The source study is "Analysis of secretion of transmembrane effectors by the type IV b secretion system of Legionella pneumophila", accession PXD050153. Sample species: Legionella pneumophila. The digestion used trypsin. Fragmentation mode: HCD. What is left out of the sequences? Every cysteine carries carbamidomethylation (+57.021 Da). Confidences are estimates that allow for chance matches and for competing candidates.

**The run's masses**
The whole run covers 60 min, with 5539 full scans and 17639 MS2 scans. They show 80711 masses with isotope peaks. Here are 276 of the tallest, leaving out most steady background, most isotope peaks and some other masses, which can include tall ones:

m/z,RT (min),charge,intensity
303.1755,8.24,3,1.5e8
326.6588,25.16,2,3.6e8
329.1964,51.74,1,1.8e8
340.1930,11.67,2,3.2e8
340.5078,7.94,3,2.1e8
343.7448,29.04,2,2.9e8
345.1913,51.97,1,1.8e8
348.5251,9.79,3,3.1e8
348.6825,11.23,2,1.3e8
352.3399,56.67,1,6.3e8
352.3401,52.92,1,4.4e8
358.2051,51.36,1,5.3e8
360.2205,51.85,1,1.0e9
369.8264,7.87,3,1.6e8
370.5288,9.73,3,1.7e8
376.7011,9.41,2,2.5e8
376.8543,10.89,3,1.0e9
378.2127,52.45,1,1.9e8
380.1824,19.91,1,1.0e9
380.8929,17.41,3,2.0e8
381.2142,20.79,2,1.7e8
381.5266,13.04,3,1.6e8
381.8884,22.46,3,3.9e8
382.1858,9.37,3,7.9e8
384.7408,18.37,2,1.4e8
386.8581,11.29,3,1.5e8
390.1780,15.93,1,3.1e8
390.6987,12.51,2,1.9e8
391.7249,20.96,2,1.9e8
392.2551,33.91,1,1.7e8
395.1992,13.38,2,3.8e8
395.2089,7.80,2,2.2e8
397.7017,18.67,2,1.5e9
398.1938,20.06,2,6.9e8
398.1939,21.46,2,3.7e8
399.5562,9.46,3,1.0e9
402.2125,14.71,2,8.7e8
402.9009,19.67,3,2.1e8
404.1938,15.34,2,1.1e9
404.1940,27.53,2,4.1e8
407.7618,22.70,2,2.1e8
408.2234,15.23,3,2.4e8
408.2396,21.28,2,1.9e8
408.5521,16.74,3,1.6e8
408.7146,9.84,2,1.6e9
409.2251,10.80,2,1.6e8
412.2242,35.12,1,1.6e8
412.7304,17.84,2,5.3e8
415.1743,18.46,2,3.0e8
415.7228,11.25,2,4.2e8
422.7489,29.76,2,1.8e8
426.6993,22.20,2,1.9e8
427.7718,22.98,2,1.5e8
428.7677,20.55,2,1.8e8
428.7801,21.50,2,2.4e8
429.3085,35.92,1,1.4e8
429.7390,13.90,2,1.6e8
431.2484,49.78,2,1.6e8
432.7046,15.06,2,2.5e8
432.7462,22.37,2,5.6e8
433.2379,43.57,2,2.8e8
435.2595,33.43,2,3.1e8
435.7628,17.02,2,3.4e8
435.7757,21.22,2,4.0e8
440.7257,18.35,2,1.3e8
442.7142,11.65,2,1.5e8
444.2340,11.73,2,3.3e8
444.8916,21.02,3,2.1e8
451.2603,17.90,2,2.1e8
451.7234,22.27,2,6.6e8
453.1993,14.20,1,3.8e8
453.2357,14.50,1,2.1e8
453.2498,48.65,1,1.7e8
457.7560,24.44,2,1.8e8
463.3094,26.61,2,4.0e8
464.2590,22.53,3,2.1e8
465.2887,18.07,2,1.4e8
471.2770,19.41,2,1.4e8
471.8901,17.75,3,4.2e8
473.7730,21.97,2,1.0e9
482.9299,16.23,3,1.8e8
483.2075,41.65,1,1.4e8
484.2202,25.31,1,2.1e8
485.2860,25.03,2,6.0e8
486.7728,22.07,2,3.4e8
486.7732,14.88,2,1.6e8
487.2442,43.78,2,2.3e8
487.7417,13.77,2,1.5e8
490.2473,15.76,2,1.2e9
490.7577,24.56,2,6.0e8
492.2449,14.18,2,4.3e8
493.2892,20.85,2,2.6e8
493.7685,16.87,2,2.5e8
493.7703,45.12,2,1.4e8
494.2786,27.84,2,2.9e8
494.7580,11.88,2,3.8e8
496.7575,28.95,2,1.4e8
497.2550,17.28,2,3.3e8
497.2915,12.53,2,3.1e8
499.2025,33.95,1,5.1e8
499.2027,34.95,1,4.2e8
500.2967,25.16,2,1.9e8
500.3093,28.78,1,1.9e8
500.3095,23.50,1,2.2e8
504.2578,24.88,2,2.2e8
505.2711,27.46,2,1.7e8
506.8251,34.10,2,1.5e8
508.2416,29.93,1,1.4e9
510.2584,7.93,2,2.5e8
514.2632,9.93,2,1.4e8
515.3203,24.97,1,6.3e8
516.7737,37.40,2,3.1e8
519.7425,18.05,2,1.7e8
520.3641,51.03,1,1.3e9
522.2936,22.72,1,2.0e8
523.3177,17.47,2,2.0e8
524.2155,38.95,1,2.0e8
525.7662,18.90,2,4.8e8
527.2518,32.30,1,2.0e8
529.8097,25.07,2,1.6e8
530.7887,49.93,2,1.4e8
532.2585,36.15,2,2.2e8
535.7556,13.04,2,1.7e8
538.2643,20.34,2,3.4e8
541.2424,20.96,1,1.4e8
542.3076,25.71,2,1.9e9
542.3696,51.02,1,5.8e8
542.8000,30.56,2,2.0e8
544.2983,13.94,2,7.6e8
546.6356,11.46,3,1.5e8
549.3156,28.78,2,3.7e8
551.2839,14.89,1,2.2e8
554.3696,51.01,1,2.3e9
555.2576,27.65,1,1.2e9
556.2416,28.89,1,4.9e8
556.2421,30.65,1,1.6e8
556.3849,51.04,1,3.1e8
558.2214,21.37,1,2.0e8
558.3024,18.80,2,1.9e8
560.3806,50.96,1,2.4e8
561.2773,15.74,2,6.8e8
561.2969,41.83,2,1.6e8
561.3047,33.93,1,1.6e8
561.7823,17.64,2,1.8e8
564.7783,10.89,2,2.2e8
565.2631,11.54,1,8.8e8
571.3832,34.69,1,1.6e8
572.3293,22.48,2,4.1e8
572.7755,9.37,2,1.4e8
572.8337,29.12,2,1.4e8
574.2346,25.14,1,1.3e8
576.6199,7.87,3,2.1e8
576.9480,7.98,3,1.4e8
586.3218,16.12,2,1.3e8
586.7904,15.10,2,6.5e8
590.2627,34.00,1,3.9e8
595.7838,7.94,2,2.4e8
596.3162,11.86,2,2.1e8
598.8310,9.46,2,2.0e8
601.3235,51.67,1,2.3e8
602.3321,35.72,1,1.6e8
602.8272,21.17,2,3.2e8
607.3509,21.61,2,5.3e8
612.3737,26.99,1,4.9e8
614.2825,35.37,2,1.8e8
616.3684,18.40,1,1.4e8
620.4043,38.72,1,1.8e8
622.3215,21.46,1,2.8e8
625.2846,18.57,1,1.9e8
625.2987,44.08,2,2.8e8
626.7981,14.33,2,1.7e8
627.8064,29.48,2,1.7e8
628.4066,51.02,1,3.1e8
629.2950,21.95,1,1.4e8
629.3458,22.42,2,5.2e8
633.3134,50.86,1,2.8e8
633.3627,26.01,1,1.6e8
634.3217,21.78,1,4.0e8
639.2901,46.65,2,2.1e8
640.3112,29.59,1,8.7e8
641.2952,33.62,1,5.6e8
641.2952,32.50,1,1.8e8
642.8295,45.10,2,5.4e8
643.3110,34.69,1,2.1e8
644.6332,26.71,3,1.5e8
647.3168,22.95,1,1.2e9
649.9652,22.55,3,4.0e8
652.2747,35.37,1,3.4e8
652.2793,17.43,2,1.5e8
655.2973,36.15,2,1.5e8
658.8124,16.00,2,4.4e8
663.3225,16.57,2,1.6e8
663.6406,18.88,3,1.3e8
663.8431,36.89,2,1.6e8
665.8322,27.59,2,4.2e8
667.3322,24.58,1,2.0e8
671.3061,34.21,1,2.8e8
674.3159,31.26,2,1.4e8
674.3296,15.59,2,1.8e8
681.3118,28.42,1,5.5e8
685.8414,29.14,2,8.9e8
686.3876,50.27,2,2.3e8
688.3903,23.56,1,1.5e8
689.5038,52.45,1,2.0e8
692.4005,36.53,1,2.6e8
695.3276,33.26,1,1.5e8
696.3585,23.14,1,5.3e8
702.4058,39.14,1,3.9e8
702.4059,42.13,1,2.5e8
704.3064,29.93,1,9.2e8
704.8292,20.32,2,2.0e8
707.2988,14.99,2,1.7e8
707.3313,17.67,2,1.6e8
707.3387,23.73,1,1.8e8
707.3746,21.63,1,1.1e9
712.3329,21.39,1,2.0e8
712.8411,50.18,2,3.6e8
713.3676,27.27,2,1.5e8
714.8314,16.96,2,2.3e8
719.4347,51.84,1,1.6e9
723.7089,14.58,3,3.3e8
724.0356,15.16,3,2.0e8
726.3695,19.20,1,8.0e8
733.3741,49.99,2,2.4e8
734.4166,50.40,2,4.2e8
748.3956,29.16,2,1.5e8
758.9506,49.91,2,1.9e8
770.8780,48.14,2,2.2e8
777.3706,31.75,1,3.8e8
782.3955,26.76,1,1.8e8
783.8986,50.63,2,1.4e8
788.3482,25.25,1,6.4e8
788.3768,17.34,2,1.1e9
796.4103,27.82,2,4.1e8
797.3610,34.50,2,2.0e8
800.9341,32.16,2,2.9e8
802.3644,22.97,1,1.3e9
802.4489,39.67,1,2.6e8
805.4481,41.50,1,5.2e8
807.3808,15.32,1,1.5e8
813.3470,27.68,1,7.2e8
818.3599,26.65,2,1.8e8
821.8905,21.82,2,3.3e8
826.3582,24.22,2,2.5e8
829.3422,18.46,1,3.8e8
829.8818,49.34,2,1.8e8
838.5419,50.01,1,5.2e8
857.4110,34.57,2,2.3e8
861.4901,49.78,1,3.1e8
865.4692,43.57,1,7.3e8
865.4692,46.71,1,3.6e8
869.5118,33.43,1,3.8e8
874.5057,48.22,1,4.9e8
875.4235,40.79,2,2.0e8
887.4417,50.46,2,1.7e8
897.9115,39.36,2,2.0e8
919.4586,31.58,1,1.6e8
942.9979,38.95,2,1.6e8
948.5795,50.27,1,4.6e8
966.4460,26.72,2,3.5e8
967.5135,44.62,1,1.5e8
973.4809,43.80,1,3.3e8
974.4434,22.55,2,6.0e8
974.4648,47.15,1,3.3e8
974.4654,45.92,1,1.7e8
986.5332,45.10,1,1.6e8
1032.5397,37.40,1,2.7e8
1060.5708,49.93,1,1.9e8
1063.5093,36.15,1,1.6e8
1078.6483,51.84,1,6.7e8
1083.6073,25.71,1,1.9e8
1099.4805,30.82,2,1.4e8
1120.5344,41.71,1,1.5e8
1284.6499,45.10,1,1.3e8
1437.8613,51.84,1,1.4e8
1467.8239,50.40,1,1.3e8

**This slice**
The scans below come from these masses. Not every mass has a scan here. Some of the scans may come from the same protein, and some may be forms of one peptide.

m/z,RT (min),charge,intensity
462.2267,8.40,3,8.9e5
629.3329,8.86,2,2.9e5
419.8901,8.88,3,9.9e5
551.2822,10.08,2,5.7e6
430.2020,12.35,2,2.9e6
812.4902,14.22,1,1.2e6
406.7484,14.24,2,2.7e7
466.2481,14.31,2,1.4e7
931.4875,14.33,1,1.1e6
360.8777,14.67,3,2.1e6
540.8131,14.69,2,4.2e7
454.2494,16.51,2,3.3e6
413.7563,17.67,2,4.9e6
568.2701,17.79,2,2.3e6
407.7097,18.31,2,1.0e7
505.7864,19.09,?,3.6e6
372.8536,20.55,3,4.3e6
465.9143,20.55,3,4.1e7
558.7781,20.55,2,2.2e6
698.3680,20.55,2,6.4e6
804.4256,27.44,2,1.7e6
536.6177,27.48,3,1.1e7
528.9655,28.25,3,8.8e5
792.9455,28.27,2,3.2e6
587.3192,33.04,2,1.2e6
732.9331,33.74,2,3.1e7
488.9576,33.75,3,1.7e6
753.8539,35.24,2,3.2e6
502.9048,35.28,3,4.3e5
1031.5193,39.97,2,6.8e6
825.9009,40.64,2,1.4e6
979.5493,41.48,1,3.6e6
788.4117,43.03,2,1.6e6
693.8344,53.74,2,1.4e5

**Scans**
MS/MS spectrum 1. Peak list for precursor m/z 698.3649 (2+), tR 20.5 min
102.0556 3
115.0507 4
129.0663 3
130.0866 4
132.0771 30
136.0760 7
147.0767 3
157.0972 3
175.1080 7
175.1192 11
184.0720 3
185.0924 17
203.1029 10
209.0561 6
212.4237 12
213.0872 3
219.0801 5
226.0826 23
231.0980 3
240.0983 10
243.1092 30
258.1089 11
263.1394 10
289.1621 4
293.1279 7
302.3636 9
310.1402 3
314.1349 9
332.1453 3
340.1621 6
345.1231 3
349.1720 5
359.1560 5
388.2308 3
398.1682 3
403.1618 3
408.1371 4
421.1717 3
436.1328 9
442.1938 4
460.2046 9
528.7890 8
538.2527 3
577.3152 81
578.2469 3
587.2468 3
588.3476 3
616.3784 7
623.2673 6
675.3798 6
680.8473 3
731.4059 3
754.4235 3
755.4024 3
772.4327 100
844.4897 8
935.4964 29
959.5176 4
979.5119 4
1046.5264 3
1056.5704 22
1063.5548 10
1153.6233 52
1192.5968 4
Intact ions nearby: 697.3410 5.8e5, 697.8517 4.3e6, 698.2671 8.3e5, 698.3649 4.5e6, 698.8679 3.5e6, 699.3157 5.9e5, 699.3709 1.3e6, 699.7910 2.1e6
Assignment: NQPPDLDEALKR (confident, 99%)
Matched peaks: y10^2 577.32 | y10 1153.62 | b2 243.11 | b2-NH3 226.08 | y9 1056.57 | y1 175.12 | y7 844.49 | y9^2 528.79 | y5 616.38 | b3 340.16 | y8 959.52 | E immonium 102.06 | y6 731.41 | int(PPDLD) 538.25 | int(PPD) 310.14
Likely also present: TTEQYPSSLVNR, charge 2, m/z 697.85; its peaks: b2 203.10 | y2 289.16 | b3 332.15 | y3 388.23 | b4 460.20 | y5 588.35 | b5 623.27 | y6 675.38 | y7 772.43 | y8 935.50 | y9 1063.55 | y10 1192.60

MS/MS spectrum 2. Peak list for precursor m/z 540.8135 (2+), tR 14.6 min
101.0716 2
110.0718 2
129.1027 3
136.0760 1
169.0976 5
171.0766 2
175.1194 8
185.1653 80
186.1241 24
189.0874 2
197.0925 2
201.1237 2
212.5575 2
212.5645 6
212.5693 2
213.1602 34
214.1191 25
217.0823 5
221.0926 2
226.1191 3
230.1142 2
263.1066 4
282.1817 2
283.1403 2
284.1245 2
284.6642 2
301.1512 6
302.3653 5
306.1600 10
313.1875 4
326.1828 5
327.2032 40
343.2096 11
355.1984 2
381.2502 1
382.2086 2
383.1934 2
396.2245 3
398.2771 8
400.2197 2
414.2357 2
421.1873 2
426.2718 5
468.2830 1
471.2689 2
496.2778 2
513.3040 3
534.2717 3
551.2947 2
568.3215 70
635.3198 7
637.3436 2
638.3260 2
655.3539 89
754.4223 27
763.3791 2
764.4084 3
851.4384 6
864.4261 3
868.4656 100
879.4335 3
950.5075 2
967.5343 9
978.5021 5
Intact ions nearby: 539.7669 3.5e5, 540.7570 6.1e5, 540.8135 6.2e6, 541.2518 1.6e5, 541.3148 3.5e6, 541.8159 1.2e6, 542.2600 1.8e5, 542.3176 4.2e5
Assignment: IVNVSPQPAR (confident, 99%)
Matched peaks: y8 868.47 | y6 655.35 | a2 185.17 | y5 568.32 | b3 327.20 | b2 213.16 | y7 754.42 | int(VN) 214.12 | int(VN-CO) 186.12 | y3 343.21 | y9 967.53 | y1 175.12 | a4 398.28 | int(NVS) 301.15 | y8-NH3 851.44 | y3-NH3 326.18 | b4 426.27 | int(PA) 169.10 | int(VNV) 313.19 | b5 513.30 | int(PQ) 226.12 | int(NVS-H2O) 283.14 | y5-NH3 551.29 | Q immonium 101.07 | y6-NH3 638.33 | y5^2 284.66 | y9-NH3 950.51 | b5-NH3 496.28 | y6-H2O 637.34 | y4 471.27 | int(VNVS) 400.22

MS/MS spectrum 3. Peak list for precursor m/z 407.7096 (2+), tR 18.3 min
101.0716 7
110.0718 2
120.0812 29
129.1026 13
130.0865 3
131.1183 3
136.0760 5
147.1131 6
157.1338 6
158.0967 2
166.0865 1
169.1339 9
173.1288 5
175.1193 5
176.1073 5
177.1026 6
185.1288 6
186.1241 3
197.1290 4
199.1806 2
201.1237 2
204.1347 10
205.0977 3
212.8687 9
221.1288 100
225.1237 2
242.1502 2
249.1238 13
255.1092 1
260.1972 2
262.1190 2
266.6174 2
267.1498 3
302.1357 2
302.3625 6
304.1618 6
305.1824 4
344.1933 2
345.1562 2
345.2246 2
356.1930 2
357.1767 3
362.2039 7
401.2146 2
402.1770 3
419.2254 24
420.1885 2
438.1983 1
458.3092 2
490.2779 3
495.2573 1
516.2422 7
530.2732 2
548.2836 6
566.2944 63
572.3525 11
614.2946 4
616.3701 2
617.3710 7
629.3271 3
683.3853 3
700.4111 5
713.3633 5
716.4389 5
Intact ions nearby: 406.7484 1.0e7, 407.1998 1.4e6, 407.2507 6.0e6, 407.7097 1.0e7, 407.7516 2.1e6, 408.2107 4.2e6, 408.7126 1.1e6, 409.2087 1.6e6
Assignment: TFFGGTGK (confident, 99%)
Matched peaks: a2 221.13 | y6 566.29 | F immonium 120.08 | y5 419.23 | y1-H2O 129.10 | b2 249.12 | y2 204.13 | y4 362.20 | int(FG-CO) 177.10 | y6-H2O 548.28 | y1 147.11 | y7 713.36 | y3 305.18 | y1-NH3 130.09 | int(FG) 205.10 | y2-H2O 186.12 | y5-H2O 401.21 | y4-H2O 344.19 | int(FGG) 262.12

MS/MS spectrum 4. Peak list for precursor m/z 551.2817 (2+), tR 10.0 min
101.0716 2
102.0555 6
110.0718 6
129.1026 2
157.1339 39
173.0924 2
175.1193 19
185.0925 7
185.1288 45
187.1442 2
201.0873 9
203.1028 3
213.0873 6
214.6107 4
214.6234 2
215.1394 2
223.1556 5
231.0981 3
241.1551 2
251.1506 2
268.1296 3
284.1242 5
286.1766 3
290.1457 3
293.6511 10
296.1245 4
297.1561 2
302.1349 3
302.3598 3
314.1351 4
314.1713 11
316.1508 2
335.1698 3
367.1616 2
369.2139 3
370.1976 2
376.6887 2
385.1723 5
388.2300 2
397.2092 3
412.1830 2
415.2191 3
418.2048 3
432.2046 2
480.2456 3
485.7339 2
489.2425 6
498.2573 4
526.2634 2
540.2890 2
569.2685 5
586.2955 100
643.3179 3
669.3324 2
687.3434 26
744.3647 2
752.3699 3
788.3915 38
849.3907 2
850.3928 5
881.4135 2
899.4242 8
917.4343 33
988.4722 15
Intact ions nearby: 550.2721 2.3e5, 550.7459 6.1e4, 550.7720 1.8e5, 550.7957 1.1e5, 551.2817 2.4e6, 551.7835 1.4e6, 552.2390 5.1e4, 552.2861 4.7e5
Assignment: LAETTPAQDR (confident, 99%)
Matched peaks: y5 586.30 | b2 185.13 | a2 157.13 | y7 788.39 | y8 917.43 | y6 687.34 | y1 175.12 | y9 988.47 | b3 314.17 | y5^2 293.65 | int(AE) 201.09 | y8-H2O 899.42 | int(TT-H2O) 185.09 | E immonium 102.06 | int(ET-H2O) 213.09 | y4 489.24 | int(AET-H2O) 284.12 | y5-NH3 569.27 | b5-H2O 498.26 | y2 290.15 | y3 418.20 | a3 286.18 | int(ET) 231.10 | b4 415.22 | y6-H2O^2 335.17 | b4-H2O 397.21 | int(AET) 302.13 | int(TT) 203.10 | int(AE-CO) 173.09 | int(PAQ) 297.16 | y9-H2O^2 485.73 | int(PAQD) 412.18 | y6-H2O 669.33 | Q immonium 101.07

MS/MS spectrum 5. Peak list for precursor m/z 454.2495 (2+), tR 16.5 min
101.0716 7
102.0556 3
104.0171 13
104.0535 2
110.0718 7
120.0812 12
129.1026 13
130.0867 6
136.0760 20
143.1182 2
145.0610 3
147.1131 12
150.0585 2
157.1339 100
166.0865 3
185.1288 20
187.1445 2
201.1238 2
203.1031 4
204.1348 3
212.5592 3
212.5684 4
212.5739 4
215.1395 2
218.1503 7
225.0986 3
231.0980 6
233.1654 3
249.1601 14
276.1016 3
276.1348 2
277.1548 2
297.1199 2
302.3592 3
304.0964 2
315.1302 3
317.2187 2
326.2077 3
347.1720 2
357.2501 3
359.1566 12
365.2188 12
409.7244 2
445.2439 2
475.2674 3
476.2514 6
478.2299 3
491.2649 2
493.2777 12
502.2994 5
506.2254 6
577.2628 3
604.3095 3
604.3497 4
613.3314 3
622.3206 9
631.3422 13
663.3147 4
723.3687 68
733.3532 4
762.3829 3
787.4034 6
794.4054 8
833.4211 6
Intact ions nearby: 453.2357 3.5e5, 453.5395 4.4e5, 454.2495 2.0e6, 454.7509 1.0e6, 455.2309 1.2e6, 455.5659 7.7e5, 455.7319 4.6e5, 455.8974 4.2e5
Assignment: AITEQFAK (confident, 99%)
Matched peaks: a2 157.13 | y6 723.37 | b2 185.13 | y1-H2O 129.10 | y4 493.28 | int(TEQ) 359.16 | y3 365.22 | y1 147.11 | F immonium 120.08 | y5 622.32 | Q immonium 101.07 | y2 218.15 | int(TEQF) 506.23 | y4-NH3 476.25 | y1-NH3 130.09 | int(TE) 231.10 | int(TE-CO) 203.10 | E immonium 102.06 | y4-H2O 475.27 | y5-H2O 604.31 | y7-H2O^2 409.72 | int(IT-CO) 187.14 | y2-NH3 201.12 | parent-H2O^2 445.24 | int(QFA) 347.17 | int(QF) 276.13 | int(IT) 215.14

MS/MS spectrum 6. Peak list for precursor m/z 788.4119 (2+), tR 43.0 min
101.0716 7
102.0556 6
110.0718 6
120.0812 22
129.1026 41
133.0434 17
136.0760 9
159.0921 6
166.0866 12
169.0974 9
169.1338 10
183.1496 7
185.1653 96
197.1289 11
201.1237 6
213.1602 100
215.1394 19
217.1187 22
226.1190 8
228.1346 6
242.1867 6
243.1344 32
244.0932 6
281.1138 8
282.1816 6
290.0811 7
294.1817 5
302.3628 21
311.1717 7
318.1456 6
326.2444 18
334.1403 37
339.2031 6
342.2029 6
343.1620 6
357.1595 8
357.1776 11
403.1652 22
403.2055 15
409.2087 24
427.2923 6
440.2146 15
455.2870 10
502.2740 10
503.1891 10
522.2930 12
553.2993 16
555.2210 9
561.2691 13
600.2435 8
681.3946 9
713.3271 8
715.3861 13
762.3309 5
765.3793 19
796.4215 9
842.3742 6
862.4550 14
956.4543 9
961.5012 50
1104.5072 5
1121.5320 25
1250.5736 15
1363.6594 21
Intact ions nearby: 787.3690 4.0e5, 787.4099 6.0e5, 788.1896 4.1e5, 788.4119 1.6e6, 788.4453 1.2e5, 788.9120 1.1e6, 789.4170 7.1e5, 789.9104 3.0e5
Assignment: LVLECPVNELKDF (confident, 99%)
Matched peaks: b2 213.16 | a2 185.17 | y8 961.50 | int(LE) 243.13 | y9 1121.53 | y3 409.21 | int(LEC) 403.17 | F immonium 120.08 | y11 1363.66 | y6 765.38 | int(LE-CO) 215.14 | b3 326.24 | C(cam) immonium 133.04 | int(PVNEL) 553.30 | int(PVNE) 440.21 | y10 1250.57 | y9^2 561.27 | y1 166.09 | y4 522.29 | int(NEL) 357.18 | int(PV) 197.13 | int(PV-CO) 169.13 | b4 455.29 | int(PVNELK) 681.39 | int(CPV) 357.16 | y2 281.11 | int(EC) 290.08 | int(PVN) 311.17 | int(LK) 242.19 | int(VLE) 342.20 | a4 427.29 | int(NE) 244.09 | E immonium 102.06 | int(VNE) 343.16 | y9-NH3 1104.51

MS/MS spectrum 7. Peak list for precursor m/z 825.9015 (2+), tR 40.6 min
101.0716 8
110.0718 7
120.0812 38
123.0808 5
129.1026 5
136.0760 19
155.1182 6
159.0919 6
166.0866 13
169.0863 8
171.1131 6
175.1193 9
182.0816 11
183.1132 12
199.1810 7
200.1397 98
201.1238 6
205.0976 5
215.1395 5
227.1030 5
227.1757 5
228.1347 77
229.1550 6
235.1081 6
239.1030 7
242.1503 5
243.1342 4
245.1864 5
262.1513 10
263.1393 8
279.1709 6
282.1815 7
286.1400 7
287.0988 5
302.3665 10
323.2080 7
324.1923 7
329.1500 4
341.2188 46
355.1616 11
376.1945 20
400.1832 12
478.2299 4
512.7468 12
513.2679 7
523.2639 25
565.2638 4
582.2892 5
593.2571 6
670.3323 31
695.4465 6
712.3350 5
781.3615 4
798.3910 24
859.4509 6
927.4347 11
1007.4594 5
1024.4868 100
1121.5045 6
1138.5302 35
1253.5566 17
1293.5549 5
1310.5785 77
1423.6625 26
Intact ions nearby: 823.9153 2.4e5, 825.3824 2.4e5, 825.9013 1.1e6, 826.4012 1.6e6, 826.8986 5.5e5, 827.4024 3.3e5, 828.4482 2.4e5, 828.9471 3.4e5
Assignment: NLLGDNPEQFFNSR (confident, 99%)
Matched peaks: y8 1024.49 | a2 200.14 | y11 1310.58 | b2 228.13 | b3 341.22 | F immonium 120.08 | y9 1138.53 | y5 670.33 | y12 1423.66 | y4 523.26 | y6 798.39 | y3 376.19 | y10 1253.56 | y8^2 512.75 | int(LGDN) 400.18 | int(PEQ) 355.16 | y7 927.43 | y2 262.15 | y1 175.12 | Q immonium 101.07 | b5 513.27 | int(LGD) 286.14 | b3-NH3 324.19 | b3-H2O 323.21 | int(LL-CO) 199.18 | int(LG) 171.11 | y9-NH3 1121.50 | y8-NH3 1007.46 | int(LL) 227.18 | y11-NH3 1293.55 | int(PE) 227.10 | y12^2 712.34 | int(GDN) 287.10 | y6-NH3 781.36

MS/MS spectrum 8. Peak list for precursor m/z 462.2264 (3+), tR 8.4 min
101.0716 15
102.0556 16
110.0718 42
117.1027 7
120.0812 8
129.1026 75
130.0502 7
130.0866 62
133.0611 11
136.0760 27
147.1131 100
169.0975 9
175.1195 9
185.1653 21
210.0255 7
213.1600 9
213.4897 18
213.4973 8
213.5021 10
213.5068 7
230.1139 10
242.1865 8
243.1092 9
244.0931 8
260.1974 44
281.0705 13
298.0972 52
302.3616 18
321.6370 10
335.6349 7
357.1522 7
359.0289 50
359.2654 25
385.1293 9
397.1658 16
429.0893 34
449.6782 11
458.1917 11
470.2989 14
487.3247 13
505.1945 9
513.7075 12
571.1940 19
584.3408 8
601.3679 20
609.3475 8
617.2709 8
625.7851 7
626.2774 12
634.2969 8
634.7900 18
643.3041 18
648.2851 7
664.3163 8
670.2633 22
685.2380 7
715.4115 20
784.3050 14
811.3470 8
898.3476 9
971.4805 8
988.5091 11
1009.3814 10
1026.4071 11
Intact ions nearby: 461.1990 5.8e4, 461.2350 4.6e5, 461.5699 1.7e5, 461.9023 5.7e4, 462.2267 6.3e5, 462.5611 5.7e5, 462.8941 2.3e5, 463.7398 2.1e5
Assignment: VCHSGENNQVIK (confident, 99%)
Matched peaks: y1 147.11 | y1-H2O 129.10 | y1-NH3 130.09 | int(CH) 298.10 | y2 260.20 | H immonium 110.07 | y3 359.27 | b6 670.26 | int(VI-CO) 185.17 | y5 601.37 | y6 715.41 | y11-NH3^2 634.79 | y11^2 643.30 | b3 397.17 | E immonium 102.06 | Q immonium 101.07 | y4-NH3 470.30 | b7 784.31 | y4 487.32 | b9^2 513.71 | b8^2 449.68 | b9 1026.41 | y9 988.51 | b9-NH3 1009.38 | b8 898.35 | int(CHS) 385.13 | b9-NH3^2 505.19 | int(VI) 213.16 | int(NQ) 243.11 | y9-NH3 971.48 | int(EN) 244.09 | y5-NH3 584.34 | y11-H2O^2 634.30 | y2-H2O 242.19 | b6^2 335.63 | int(NNQ) 357.15

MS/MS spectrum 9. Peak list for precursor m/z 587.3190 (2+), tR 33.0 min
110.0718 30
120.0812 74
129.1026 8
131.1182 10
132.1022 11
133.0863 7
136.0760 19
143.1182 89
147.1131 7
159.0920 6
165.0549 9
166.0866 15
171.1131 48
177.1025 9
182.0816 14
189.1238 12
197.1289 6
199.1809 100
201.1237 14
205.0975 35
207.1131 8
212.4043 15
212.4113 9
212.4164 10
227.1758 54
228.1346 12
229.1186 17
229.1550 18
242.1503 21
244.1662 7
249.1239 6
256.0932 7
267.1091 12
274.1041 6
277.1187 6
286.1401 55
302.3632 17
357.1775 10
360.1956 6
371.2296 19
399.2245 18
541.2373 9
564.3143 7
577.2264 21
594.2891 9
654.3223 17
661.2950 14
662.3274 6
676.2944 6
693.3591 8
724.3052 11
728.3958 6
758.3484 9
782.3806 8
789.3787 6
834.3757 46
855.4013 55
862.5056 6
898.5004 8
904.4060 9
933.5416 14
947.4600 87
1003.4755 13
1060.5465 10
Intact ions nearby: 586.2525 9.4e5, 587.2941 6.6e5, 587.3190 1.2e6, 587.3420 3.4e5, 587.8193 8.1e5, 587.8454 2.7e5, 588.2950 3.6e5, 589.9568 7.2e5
Assignment: LLLGDRPDQF (confident, 99%)
Matched peaks: a2 199.18 | y8 947.46 | F immonium 120.08 | int(LGD) 286.14 | b2 227.18 | y7 834.38 | int(LLGD) 399.22 | y1 166.09 | y9 1060.55 | y2-NH3 277.12 | y5 662.33

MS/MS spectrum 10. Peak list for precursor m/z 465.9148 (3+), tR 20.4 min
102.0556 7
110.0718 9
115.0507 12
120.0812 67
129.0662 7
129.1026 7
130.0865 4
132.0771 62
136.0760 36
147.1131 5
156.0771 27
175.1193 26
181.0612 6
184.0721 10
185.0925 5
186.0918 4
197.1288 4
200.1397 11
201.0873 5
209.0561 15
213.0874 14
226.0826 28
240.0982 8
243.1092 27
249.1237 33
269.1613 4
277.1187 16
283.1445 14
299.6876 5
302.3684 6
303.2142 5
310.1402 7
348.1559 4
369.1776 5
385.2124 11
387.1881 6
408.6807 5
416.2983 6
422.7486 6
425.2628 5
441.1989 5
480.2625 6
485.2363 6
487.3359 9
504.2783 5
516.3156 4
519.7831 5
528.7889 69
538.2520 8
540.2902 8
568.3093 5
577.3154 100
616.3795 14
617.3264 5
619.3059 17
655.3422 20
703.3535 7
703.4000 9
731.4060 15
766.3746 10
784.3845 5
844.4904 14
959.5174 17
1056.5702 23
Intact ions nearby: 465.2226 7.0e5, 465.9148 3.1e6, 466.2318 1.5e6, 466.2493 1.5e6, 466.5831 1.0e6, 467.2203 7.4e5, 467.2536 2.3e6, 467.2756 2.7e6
Same neutral mass as scan 1, at another charge and at about the same time. Recurring here: scan 1's y1, y5, y6, y7, y8, y9, y9^2 and y10^2.
Assignment: NQPPDLDEALKR (confident, 99%)
Matched peaks: y10^2 577.32 | y9^2 528.79 | b2-NH3 226.08 | b2 243.11 | y1 175.12 | y9 1056.57 | y8 959.52 | y6 731.41 | y5 616.38 | int(PD) 213.09 | y7 844.49 | y10^3 385.21 | y3-NH3^2 200.14 | y4 487.34 | int(PPDLD) 538.25 | E immonium 102.06 | int(PPD) 310.14 | y7^2 422.75 | y8^2 480.26 | y3 416.30 | y9-H2O^2 519.78 | int(PDLD) 441.20 | y2 303.21 | int(EA) 201.09 | int(PD-CO) 185.09 | y10-H2O^2 568.31 | y5-H2O^2 299.69

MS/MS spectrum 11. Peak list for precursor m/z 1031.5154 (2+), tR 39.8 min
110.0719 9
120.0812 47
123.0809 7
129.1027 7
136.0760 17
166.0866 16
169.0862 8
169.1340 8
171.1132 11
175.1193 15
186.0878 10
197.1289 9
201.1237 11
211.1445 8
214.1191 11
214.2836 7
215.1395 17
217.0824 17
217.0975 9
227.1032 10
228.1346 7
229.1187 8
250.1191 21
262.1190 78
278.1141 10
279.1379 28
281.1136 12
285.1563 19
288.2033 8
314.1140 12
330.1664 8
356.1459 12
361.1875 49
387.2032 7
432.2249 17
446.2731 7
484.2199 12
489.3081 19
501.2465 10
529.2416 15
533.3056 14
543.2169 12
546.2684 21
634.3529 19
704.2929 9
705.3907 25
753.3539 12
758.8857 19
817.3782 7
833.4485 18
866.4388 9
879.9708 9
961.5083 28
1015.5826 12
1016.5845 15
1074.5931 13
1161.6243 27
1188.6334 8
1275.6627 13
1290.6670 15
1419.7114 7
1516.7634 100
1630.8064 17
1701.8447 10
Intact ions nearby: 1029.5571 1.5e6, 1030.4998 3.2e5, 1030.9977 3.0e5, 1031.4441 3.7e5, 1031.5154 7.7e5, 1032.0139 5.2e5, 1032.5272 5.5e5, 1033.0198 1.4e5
Assignment: FNVANPEESLQQATSSALR (confident, 99%)
Matched peaks: y14 1516.76 | b2 262.12 | b3 361.19 | F immonium 120.08 | y9 961.51 | y11 1161.62 | y7 705.39 | b5 546.27 | y14^2 758.89 | int(NVA) 285.16 | y6 634.35 | y8 833.45 | y15 1630.81 | b4 432.22 | int(ES) 217.08 | b5-NH3 529.24 | y12 1290.67 | y1 175.12 | y5 533.31 | y10 1074.59 | int(PEE) 356.15 | int(VA) 171.11 | int(SL) 201.12 | int(NV) 214.12 | int(PE) 227.10 | y16 1701.84 | int(AN) 186.09 | int(ESL) 330.17 | y2 288.20 | y4 446.27 | y13 1419.71

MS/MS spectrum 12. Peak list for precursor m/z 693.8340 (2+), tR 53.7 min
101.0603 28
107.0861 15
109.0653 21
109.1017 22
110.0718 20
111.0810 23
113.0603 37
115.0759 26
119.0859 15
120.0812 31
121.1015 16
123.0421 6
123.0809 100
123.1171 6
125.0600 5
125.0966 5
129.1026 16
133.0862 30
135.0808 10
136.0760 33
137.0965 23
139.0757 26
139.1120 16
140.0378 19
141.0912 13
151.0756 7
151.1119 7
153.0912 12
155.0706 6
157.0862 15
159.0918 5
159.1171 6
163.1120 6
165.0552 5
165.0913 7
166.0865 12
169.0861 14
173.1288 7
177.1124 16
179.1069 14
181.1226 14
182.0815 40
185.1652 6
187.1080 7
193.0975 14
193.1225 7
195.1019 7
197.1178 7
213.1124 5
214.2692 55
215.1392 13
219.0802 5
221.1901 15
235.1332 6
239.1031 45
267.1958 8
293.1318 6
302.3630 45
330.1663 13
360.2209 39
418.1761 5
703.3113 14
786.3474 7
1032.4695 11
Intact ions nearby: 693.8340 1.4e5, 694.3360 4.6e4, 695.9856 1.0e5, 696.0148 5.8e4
Assignment: no reliable match

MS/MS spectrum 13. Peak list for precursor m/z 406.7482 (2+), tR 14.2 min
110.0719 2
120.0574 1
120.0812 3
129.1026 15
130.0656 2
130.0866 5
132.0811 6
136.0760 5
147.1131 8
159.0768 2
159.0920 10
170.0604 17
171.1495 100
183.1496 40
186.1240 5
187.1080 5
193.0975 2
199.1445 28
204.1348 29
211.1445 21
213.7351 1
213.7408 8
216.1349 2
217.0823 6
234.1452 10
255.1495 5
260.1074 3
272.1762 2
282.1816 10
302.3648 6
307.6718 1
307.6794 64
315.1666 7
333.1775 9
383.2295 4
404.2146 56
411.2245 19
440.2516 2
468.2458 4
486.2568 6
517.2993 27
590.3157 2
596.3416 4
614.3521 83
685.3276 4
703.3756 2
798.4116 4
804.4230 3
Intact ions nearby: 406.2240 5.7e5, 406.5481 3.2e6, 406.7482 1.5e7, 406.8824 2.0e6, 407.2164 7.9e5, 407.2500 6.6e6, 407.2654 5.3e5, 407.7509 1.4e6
Assignment: VVPIAEGK (confident, 99%)
Matched peaks: a2 171.15 | y6 614.35 | y6^2 307.68 | y4 404.21 | int(PI-CO) 183.15 | y2 204.13 | b2 199.14 | y5 517.30 | int(PI) 211.14 | int(PIAE) 411.22 | y1-H2O 129.10 | int(PIA) 282.18 | y3 333.18 | y1 147.11 | y3-H2O 315.17 | y1-NH3 130.09 | y2-NH3 187.11 | y2-H2O 186.12 | y6-H2O 596.34 | int(PIAEG) 468.25

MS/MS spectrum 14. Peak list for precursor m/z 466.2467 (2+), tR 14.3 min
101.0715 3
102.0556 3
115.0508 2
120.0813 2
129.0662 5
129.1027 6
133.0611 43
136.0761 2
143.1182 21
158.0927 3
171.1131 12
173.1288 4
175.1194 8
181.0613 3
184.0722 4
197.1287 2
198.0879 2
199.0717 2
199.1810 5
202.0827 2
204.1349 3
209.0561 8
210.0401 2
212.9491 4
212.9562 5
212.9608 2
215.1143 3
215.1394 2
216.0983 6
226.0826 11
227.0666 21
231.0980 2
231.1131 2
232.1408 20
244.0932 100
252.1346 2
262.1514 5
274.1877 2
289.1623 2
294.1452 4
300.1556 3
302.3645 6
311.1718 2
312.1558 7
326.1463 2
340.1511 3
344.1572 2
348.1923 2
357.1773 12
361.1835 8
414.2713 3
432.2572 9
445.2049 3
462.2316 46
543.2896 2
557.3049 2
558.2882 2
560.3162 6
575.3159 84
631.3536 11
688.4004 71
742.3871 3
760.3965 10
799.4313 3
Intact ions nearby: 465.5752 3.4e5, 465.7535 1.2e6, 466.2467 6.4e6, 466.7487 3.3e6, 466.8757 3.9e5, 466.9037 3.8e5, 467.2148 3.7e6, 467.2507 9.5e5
Assignment: DQIITEGR (confident, 99%)
Matched peaks: b2 244.09 | y5 575.32 | y6 688.40 | y4 462.23 | b2-NH3 227.07 | y2 232.14 | b3 357.18 | b2-H2O 226.08 | y3 361.18 | y1 175.12 | a2 216.10 | y2-NH3 215.11 | Q immonium 101.07 | y4-NH3 445.20 | y7-NH3 799.43 | E immonium 102.06 | y1-NH3 158.09 | b3-NH3 340.15 | int(IT-H2O) 197.13 | y5-NH3 558.29 | int(TE) 231.10 | int(IT) 215.14 | y5-H2O 557.30 | y3-NH3 344.16

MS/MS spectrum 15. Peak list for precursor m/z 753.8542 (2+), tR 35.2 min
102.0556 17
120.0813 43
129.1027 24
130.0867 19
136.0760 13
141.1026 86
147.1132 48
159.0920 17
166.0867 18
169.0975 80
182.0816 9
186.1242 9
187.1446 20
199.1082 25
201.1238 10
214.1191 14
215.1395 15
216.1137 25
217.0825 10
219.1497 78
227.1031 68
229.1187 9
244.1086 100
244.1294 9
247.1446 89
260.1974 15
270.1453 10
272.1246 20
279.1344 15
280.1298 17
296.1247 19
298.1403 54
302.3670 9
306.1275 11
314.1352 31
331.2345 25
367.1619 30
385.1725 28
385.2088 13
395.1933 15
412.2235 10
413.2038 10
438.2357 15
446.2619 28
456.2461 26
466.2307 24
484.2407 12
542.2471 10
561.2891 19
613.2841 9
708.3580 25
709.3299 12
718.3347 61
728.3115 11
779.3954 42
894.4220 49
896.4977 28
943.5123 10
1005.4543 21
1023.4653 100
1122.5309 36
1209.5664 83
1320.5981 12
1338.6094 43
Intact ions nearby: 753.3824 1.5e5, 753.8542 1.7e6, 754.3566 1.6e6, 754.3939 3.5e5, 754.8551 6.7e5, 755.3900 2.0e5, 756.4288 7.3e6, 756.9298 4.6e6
Assignment: APESVQ(+0.98)DAFDDAIK (confident, 99%)
Matched peaks: y9 1023.47 | a2 141.10 | y11 1209.57 | b2 169.10 | int(PE) 227.10 | y13^2 718.33 | b3 298.14 | y8 894.42 | y1 147.11 | F immonium 120.08 | y12 1338.61 | y7 779.40 | y10 1122.53 | int(PES) 314.14 | b4-H2O 367.16 | b4 385.17 | y4 446.26 | a5 456.25 | int(PE-CO) 199.11 | y6 708.36 | y3 331.23 | y1-H2O 129.10 | b5-H2O 466.23 | y9-H2O 1005.45 | int(PES-H2O) 296.12 | y5 561.29 | y1-NH3 130.09 | b3-H2O 280.13 | E immonium 102.06 | y2 260.20 | b5 484.24 | y12-H2O 1320.60 | y13-H2O^2 709.33 | b7 728.31 | int(VQ(+0.98)-CO) 201.12 | int(PESV) 413.20 | int(ES) 217.08 | int(PESVQ(+0.98)) 542.25 | a3 270.15 | b6 613.28 | int(VQ(+0.98)) 229.12

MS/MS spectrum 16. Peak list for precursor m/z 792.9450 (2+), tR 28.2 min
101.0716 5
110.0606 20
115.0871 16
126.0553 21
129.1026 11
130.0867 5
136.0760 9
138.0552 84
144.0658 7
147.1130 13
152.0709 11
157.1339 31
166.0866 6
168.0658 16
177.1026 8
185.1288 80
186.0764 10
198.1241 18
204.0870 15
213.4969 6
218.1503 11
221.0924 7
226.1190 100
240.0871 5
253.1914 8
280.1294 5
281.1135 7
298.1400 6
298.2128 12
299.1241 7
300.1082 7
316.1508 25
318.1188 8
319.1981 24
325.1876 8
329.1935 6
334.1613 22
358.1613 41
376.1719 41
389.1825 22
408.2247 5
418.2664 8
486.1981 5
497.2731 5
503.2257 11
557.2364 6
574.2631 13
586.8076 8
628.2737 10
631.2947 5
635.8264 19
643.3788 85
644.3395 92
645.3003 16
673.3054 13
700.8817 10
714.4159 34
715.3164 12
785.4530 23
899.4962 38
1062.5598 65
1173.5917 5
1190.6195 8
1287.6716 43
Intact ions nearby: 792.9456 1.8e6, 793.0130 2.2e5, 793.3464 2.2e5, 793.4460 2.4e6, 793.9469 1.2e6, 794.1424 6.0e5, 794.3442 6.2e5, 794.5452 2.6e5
Assignment: ALLPQYNAAPQVTAK (confident, 99%)
Matched peaks: int(PQ) 226.12 | y12^2 644.34 | y6 643.38 | b2 185.13 | y10 1062.56 | y12 1287.67 | y9 899.50 | y7 714.42 | a2 157.13 | y3 319.20 | y8 785.45 | int(PQY) 389.18 | y12-NH3^2 635.83 | int(PQ-CO) 198.12 | int(PQYNAA) 645.30 | int(PQYNA) 574.26 | y1 147.11 | b3 298.21 | y2 218.15 | int(PQYN) 503.23 | y1-H2O 129.10 | y13^2 700.88 | Y immonium 136.08 | y4 418.27 | y11-H2O^2 586.81 | int(PQV) 325.19 | y11 1190.62 | int(PQVTA) 497.27 | Q immonium 101.07 | y1-NH3 130.09 | y11-NH3 1173.59

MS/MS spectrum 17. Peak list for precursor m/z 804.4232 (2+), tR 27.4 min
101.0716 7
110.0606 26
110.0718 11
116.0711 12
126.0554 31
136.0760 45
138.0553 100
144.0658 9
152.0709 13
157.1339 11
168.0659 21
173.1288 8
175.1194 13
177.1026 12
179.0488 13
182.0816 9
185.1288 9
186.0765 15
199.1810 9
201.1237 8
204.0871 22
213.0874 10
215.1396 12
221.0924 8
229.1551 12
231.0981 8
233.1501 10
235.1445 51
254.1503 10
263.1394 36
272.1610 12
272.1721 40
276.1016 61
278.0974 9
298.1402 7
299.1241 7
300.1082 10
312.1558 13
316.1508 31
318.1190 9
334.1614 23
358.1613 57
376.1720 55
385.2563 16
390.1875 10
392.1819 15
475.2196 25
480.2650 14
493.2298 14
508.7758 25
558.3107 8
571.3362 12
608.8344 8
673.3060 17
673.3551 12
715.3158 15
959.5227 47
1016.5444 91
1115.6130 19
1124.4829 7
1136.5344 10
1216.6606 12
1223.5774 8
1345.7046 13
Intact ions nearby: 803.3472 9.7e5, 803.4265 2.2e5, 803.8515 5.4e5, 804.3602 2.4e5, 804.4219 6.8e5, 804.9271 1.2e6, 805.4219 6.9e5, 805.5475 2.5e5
Assignment: YVETVGPGPHWIPR (confident, 99%)
Matched peaks: y9 1016.54 | a2 235.14 | y8 959.52 | Y immonium 136.08 | y2 272.17 | b2 263.14 | y9^2 508.78 | b4-H2O 475.22 | y10 1115.61 | y3 385.26 | b3 392.18 | y8^2 480.27 | b4 493.23 | y12 1345.70 | y1 175.12 | y4 571.34 | y11 1216.66 | y12^2 673.36 | H immonium 110.07 | int(VGP) 254.15 | int(ET-H2O) 213.09 | y10^2 558.31 | b11 1223.58 | int(TV) 201.12 | int(ET) 231.10 | int(TV-CO) 173.13 | y11^2 608.83

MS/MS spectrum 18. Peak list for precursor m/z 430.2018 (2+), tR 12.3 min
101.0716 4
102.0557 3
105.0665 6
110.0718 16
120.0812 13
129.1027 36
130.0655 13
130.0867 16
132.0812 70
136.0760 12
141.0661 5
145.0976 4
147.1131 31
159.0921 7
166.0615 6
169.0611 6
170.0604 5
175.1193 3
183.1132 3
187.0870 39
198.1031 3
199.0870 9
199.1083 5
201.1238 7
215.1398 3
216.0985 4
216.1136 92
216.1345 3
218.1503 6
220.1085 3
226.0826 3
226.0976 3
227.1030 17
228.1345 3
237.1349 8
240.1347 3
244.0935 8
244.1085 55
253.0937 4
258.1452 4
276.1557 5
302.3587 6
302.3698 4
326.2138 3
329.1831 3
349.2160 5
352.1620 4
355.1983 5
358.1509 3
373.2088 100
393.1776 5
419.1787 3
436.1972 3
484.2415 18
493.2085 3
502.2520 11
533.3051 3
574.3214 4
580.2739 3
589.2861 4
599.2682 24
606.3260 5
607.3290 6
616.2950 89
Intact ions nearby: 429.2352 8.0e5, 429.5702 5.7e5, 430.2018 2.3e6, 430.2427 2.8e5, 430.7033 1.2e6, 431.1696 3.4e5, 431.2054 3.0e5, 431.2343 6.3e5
Assignment: GWNEPEK (confident, 98%)
Matched peaks: y3 373.21 | a2 216.11 | y5 616.30 | b2 244.11 | y1-H2O 129.10 | y1 147.11 | y5-NH3 599.27 | y4-H2O 484.24 | int(EP) 227.10 | y1-NH3 130.09 | y4 502.25 | int(NE) 244.09 | W immonium 159.09 | y6-NH3^2 393.18 | y3-H2O 355.20 | y2 276.16 | int(EP-CO) 199.11 | int(NE-CO) 216.10 | y2-H2O 258.15 | E immonium 102.06 | int(NE-H2O) 226.08 | b2-H2O 226.10 | b3 358.15

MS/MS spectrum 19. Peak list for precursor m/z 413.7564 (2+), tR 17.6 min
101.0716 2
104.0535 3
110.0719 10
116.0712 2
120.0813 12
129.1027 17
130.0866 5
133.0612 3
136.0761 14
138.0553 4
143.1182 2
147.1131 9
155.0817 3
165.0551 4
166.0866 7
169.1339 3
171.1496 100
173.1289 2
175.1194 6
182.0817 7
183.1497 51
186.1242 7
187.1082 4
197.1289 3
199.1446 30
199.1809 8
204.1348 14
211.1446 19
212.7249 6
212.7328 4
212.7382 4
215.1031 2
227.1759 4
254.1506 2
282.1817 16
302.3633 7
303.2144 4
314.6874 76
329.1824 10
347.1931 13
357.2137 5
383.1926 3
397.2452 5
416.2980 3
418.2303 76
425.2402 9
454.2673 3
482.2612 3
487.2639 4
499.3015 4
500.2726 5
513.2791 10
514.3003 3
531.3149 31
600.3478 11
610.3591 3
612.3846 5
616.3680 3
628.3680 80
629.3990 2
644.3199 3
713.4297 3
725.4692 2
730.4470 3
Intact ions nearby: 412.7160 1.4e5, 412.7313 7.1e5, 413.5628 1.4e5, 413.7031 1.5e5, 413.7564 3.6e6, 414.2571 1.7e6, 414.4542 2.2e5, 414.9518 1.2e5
Relative to scan 13, the neutral mass is about 14.02 Da heavier. Shared peaks include that scan's b2, y1 and y2. Shifted by that mass, divided by the ion's charge: scan 13's y3 to 347.19, y4 to 418.23, y5 to 531.31, y6 to 628.37, y6^2 to 314.69.
Assignment: VVPIAE(+14.02)GK (fairly confident, 90%)
Matched peaks: a2 171.15 | y6 628.37 | y6^2 314.69 | y4 418.23 | int(PI-CO) 183.15 | y5 531.31 | b2 199.14 | int(PI) 211.14 | y1-H2O 129.10 | int(PIA) 282.18 | y2 204.13 | y3 347.19 | y3-H2O 329.18 | int(PIAE(+14.02)) 425.24 | y1 147.11 | y2-H2O 186.12 | y1-NH3 130.09 | y2-NH3 187.11 | int(VP) 197.13 | y6-H2O 610.36 | int(VP-CO) 169.13 | int(PIAE(+14.02)G) 482.26 | int(AE(+14.02)) 215.10

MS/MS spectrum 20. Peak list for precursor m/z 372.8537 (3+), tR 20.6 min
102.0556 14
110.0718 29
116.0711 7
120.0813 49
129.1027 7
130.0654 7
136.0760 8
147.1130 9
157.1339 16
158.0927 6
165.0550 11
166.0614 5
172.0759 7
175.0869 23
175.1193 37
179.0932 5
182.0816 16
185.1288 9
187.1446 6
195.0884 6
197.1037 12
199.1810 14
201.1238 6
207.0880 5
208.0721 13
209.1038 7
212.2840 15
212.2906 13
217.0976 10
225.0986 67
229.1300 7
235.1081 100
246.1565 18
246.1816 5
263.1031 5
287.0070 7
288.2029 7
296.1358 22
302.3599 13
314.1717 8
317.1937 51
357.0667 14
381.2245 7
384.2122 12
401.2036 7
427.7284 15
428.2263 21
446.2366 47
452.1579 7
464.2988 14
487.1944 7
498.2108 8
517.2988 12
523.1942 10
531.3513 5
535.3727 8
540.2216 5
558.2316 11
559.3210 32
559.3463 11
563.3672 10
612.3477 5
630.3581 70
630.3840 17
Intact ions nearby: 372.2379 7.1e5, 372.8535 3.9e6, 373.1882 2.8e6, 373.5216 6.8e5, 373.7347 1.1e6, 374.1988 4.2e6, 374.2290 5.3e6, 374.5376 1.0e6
Assignment: DFSHAIEAAR (confident, 99%)
Matched peaks: a2 235.11 | y6 630.36 | int(SH) 225.10 | y3 317.19 | F immonium 120.08 | y4 446.24 | y1 175.12 | y5 559.32 | H immonium 110.07 | int(SHA) 296.14 | y4-H2O 428.23 | y2 246.16 | int(AI-CO) 157.13 | y8^2 427.73 | E immonium 102.06 | int(SH-CO) 197.10 | y7^2 384.21 | b5 558.23 | int(AI) 185.13 | int(AIE) 314.17 | y2-NH3 229.13 | int(HA) 209.10 | b4 487.19 | y1-NH3 158.09 | int(SH-H2O) 207.09 | b5-H2O 540.22 | y6-H2O 612.35 | b2 263.10

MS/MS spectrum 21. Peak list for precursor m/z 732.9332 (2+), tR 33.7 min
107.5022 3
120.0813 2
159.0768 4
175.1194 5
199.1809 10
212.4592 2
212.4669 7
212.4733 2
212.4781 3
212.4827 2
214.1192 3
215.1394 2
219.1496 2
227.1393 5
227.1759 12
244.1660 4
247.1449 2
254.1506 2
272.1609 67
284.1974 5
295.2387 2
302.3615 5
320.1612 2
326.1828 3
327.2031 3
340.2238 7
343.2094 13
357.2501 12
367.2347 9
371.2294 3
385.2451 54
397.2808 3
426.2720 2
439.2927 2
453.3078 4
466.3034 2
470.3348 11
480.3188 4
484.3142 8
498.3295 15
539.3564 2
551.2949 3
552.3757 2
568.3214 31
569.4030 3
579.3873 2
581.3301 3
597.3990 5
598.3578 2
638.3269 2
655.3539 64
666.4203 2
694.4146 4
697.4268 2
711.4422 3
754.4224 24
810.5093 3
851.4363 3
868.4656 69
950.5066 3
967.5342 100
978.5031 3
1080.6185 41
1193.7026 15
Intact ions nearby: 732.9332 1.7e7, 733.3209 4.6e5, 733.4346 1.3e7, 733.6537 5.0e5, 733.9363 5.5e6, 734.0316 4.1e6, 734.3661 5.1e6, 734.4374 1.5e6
Compared with scan 2, this peptide measures about 384.24 Da heavier. Recurring here: scan 2's y1, y3, y5, y6, y7, y8 and y9. Shifted by that mass: scan 2's b2 to 597.40 (b6 here), b3 to 711.44 (b7 here), b4 to 810.51 (b8 here).
Assignment: TGILIVNVSPQPAR (confident, 99%)
Matched peaks: y9 967.53 | y8 868.47 | b3 272.16 | y6 655.35 | b4 385.25 | y10 1080.62 | y5 568.32 | y7 754.42 | y11 1193.70 | b5 498.33 | y3 343.21 | a4 357.25 | int(IL) 227.18 | a5 470.33 | int(IL-CO) 199.18 | b4-H2O 367.23 | int(GIL) 284.20 | b6 597.40 | y1 175.12 | b7-NH3 694.41 | b5-H2O 480.32 | b2 159.08 | a3 244.17 | b8 810.51 | int(VN) 214.12 | y9-NH3 950.51 | y3-NH3 326.18 | y8-NH3 851.44 | a6 569.40 | int(GILI) 397.28 | b7 711.44 | y5-NH3 551.29 | int(IVN) 327.20 | b3-H2O 254.15 | y6-NH3 638.33 | b6-H2O 579.39 | int(IVNV) 426.27

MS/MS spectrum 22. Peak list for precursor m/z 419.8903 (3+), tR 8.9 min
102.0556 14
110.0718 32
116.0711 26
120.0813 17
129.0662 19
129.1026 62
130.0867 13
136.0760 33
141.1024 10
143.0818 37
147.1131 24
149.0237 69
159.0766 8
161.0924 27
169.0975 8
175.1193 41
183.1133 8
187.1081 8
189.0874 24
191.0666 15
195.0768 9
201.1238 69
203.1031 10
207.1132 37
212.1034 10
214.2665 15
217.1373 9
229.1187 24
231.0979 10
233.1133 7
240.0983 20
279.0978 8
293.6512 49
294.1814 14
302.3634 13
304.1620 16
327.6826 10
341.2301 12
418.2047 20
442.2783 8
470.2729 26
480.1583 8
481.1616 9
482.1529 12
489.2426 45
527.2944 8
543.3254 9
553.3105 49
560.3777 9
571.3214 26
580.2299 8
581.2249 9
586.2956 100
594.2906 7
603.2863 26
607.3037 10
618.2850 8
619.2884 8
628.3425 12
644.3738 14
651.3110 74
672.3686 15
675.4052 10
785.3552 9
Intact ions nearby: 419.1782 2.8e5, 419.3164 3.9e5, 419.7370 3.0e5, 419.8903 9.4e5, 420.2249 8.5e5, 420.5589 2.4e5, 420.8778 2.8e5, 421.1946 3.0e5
Against scan 4, the neutral mass is about 156.10 Da heavier. The peaks in common include that scan's y1, y3, y4, y5 and y5^2. Shifted by that mass: that scan's b2 to 341.23 (b3 here), b3 to 470.27 (b4 here), b4 to 571.32 (b5 here).
Assignment: RLAETTPAQDR (confident, 99%)
Matched peaks: y5 586.30 | b5-H2O 553.31 | y5^2 293.65 | y4 489.24 | y1 175.12 | b4 470.27 | b5 571.32 | y3 418.20 | b6 672.37 | a6 644.37 | E immonium 102.06 | b3 341.23 | b6-H2O^2 327.68 | a5 543.33 | a4 442.28

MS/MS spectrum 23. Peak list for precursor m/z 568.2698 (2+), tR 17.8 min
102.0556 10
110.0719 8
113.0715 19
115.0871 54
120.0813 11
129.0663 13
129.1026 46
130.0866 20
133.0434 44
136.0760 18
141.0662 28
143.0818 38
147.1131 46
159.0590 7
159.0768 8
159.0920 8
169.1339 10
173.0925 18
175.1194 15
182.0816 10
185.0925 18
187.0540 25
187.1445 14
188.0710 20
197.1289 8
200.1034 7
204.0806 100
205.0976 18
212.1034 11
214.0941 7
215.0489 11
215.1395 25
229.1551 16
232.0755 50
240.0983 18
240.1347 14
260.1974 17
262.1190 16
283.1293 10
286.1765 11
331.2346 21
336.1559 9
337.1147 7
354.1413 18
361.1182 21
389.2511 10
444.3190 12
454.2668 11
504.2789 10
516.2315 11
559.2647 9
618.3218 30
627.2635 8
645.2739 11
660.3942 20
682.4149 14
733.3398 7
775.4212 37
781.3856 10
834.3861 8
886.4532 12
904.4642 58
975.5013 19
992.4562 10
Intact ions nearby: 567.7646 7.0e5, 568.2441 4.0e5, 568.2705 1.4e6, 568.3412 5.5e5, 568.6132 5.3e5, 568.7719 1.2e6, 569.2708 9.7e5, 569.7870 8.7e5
Assignment: CAEDSELAIK (confident, 99%)
Matched peaks: a2 204.08 | y8 904.46 | b2 232.08 | y1-H2O 129.10 | y1 147.11 | a1 133.04 | y7 775.42 | b3 361.12 | y3 331.23 | y1-NH3 130.09 | y6 660.39 | y9 975.50 | y2 260.20 | y8-H2O 886.45 | y4 444.32 | E immonium 102.06 | parent-H2O^2 559.26

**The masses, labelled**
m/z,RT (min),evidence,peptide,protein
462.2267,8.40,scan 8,VCHSGENNQVIK,Lpg2637 family Dot/Icm T4SS effector (A0AAN5PZ45)
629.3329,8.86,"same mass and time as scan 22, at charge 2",RLAETTPAQDR,Uncharacterized protein (A0AAN5PJ70)
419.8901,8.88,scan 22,RLAETTPAQDR,Uncharacterized protein (A0AAN5PJ70)
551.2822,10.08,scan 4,LAETTPAQDR,Uncharacterized protein (A0AAN5PJ70)
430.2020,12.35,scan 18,GWNEPEK,hflK
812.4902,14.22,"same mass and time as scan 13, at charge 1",VVPIAEGK,hflK
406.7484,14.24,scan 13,VVPIAEGK,hflK
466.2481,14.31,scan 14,DQIITEGR,hflK
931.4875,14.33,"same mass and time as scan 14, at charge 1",DQIITEGR,hflK
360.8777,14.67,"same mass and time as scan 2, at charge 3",IVNVSPQPAR,hflK
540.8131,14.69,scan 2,IVNVSPQPAR,hflK
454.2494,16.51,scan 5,AITEQFAK,Lpg2637 family Dot/Icm T4SS effector (A0AAN5PZ45)
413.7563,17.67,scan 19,VVPIAE(+14.02)GK,hflK
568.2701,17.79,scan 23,CAEDSELAIK,Uncharacterized protein (A0AAN5PJ70)
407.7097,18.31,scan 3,TFFGGTGK,hflK
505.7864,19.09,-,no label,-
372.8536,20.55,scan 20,DFSHAIEAAR,Uncharacterized protein (A0AAN5PJ70)
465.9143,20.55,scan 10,NQPPDLDEALKR,hflK
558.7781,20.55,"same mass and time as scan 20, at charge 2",DFSHAIEAAR,Uncharacterized protein (A0AAN5PJ70)
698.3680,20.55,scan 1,NQPPDLDEALKR,hflK
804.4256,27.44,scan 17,YVETVGPGPHWIPR,hflK
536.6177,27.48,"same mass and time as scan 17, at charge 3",YVETVGPGPHWIPR,hflK
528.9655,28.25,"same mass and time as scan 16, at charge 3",ALLPQYNAAPQVTAK,hflK
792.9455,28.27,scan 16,ALLPQYNAAPQVTAK,hflK
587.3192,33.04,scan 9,LLLGDRPDQF,Uncharacterized protein (A0AAN5PJ70)
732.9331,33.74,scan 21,TGILIVNVSPQPAR,hflK
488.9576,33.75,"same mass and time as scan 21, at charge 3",TGILIVNVSPQPAR,hflK
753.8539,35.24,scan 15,APESVQ(+0.98)DAFDDAIK,hflK
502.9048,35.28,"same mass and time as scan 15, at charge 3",APESVQ(+0.98)DAFDDAIK,hflK
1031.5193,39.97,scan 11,FNVANPEESLQQATSSALR,hflK
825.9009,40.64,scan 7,NLLGDNPEQFFNSR,Uncharacterized protein (A0AAN5PJ70)
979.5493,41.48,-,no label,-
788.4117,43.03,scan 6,LVLECPVNELKDF,Uncharacterized protein (A0AAN5PJ70)
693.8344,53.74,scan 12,no label,-

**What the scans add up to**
- Scans 1, 2, 3, 10, 11, 13, 14, 15, 16, 17, 18, 19 and 21: 11 peptides of Protein HflK (hflK, Q5ZY88). These scans cover residues 2-8, 17-28, 36-43, 91-104, 152-170, 179-186, 206-233, 252-259 and 287-301 of its 380 residues.
- Scans 4, 6, 7, 9, 20, 22 and 23: 7 peptides of Uncharacterized protein (JBJ86_13620, A0AAN5PJ70). These scans cover residues 46-66, 135-145, 178-187, 239-248 and 262-275 of its 419 residues.
- Scans 5 and 8: 2 peptides of Lpg2637 family Dot/Icm T4SS effector (JBK99_04015, A0AAN5PZ45). These scans cover residues 111-122 and 285-292 of its 403 residues.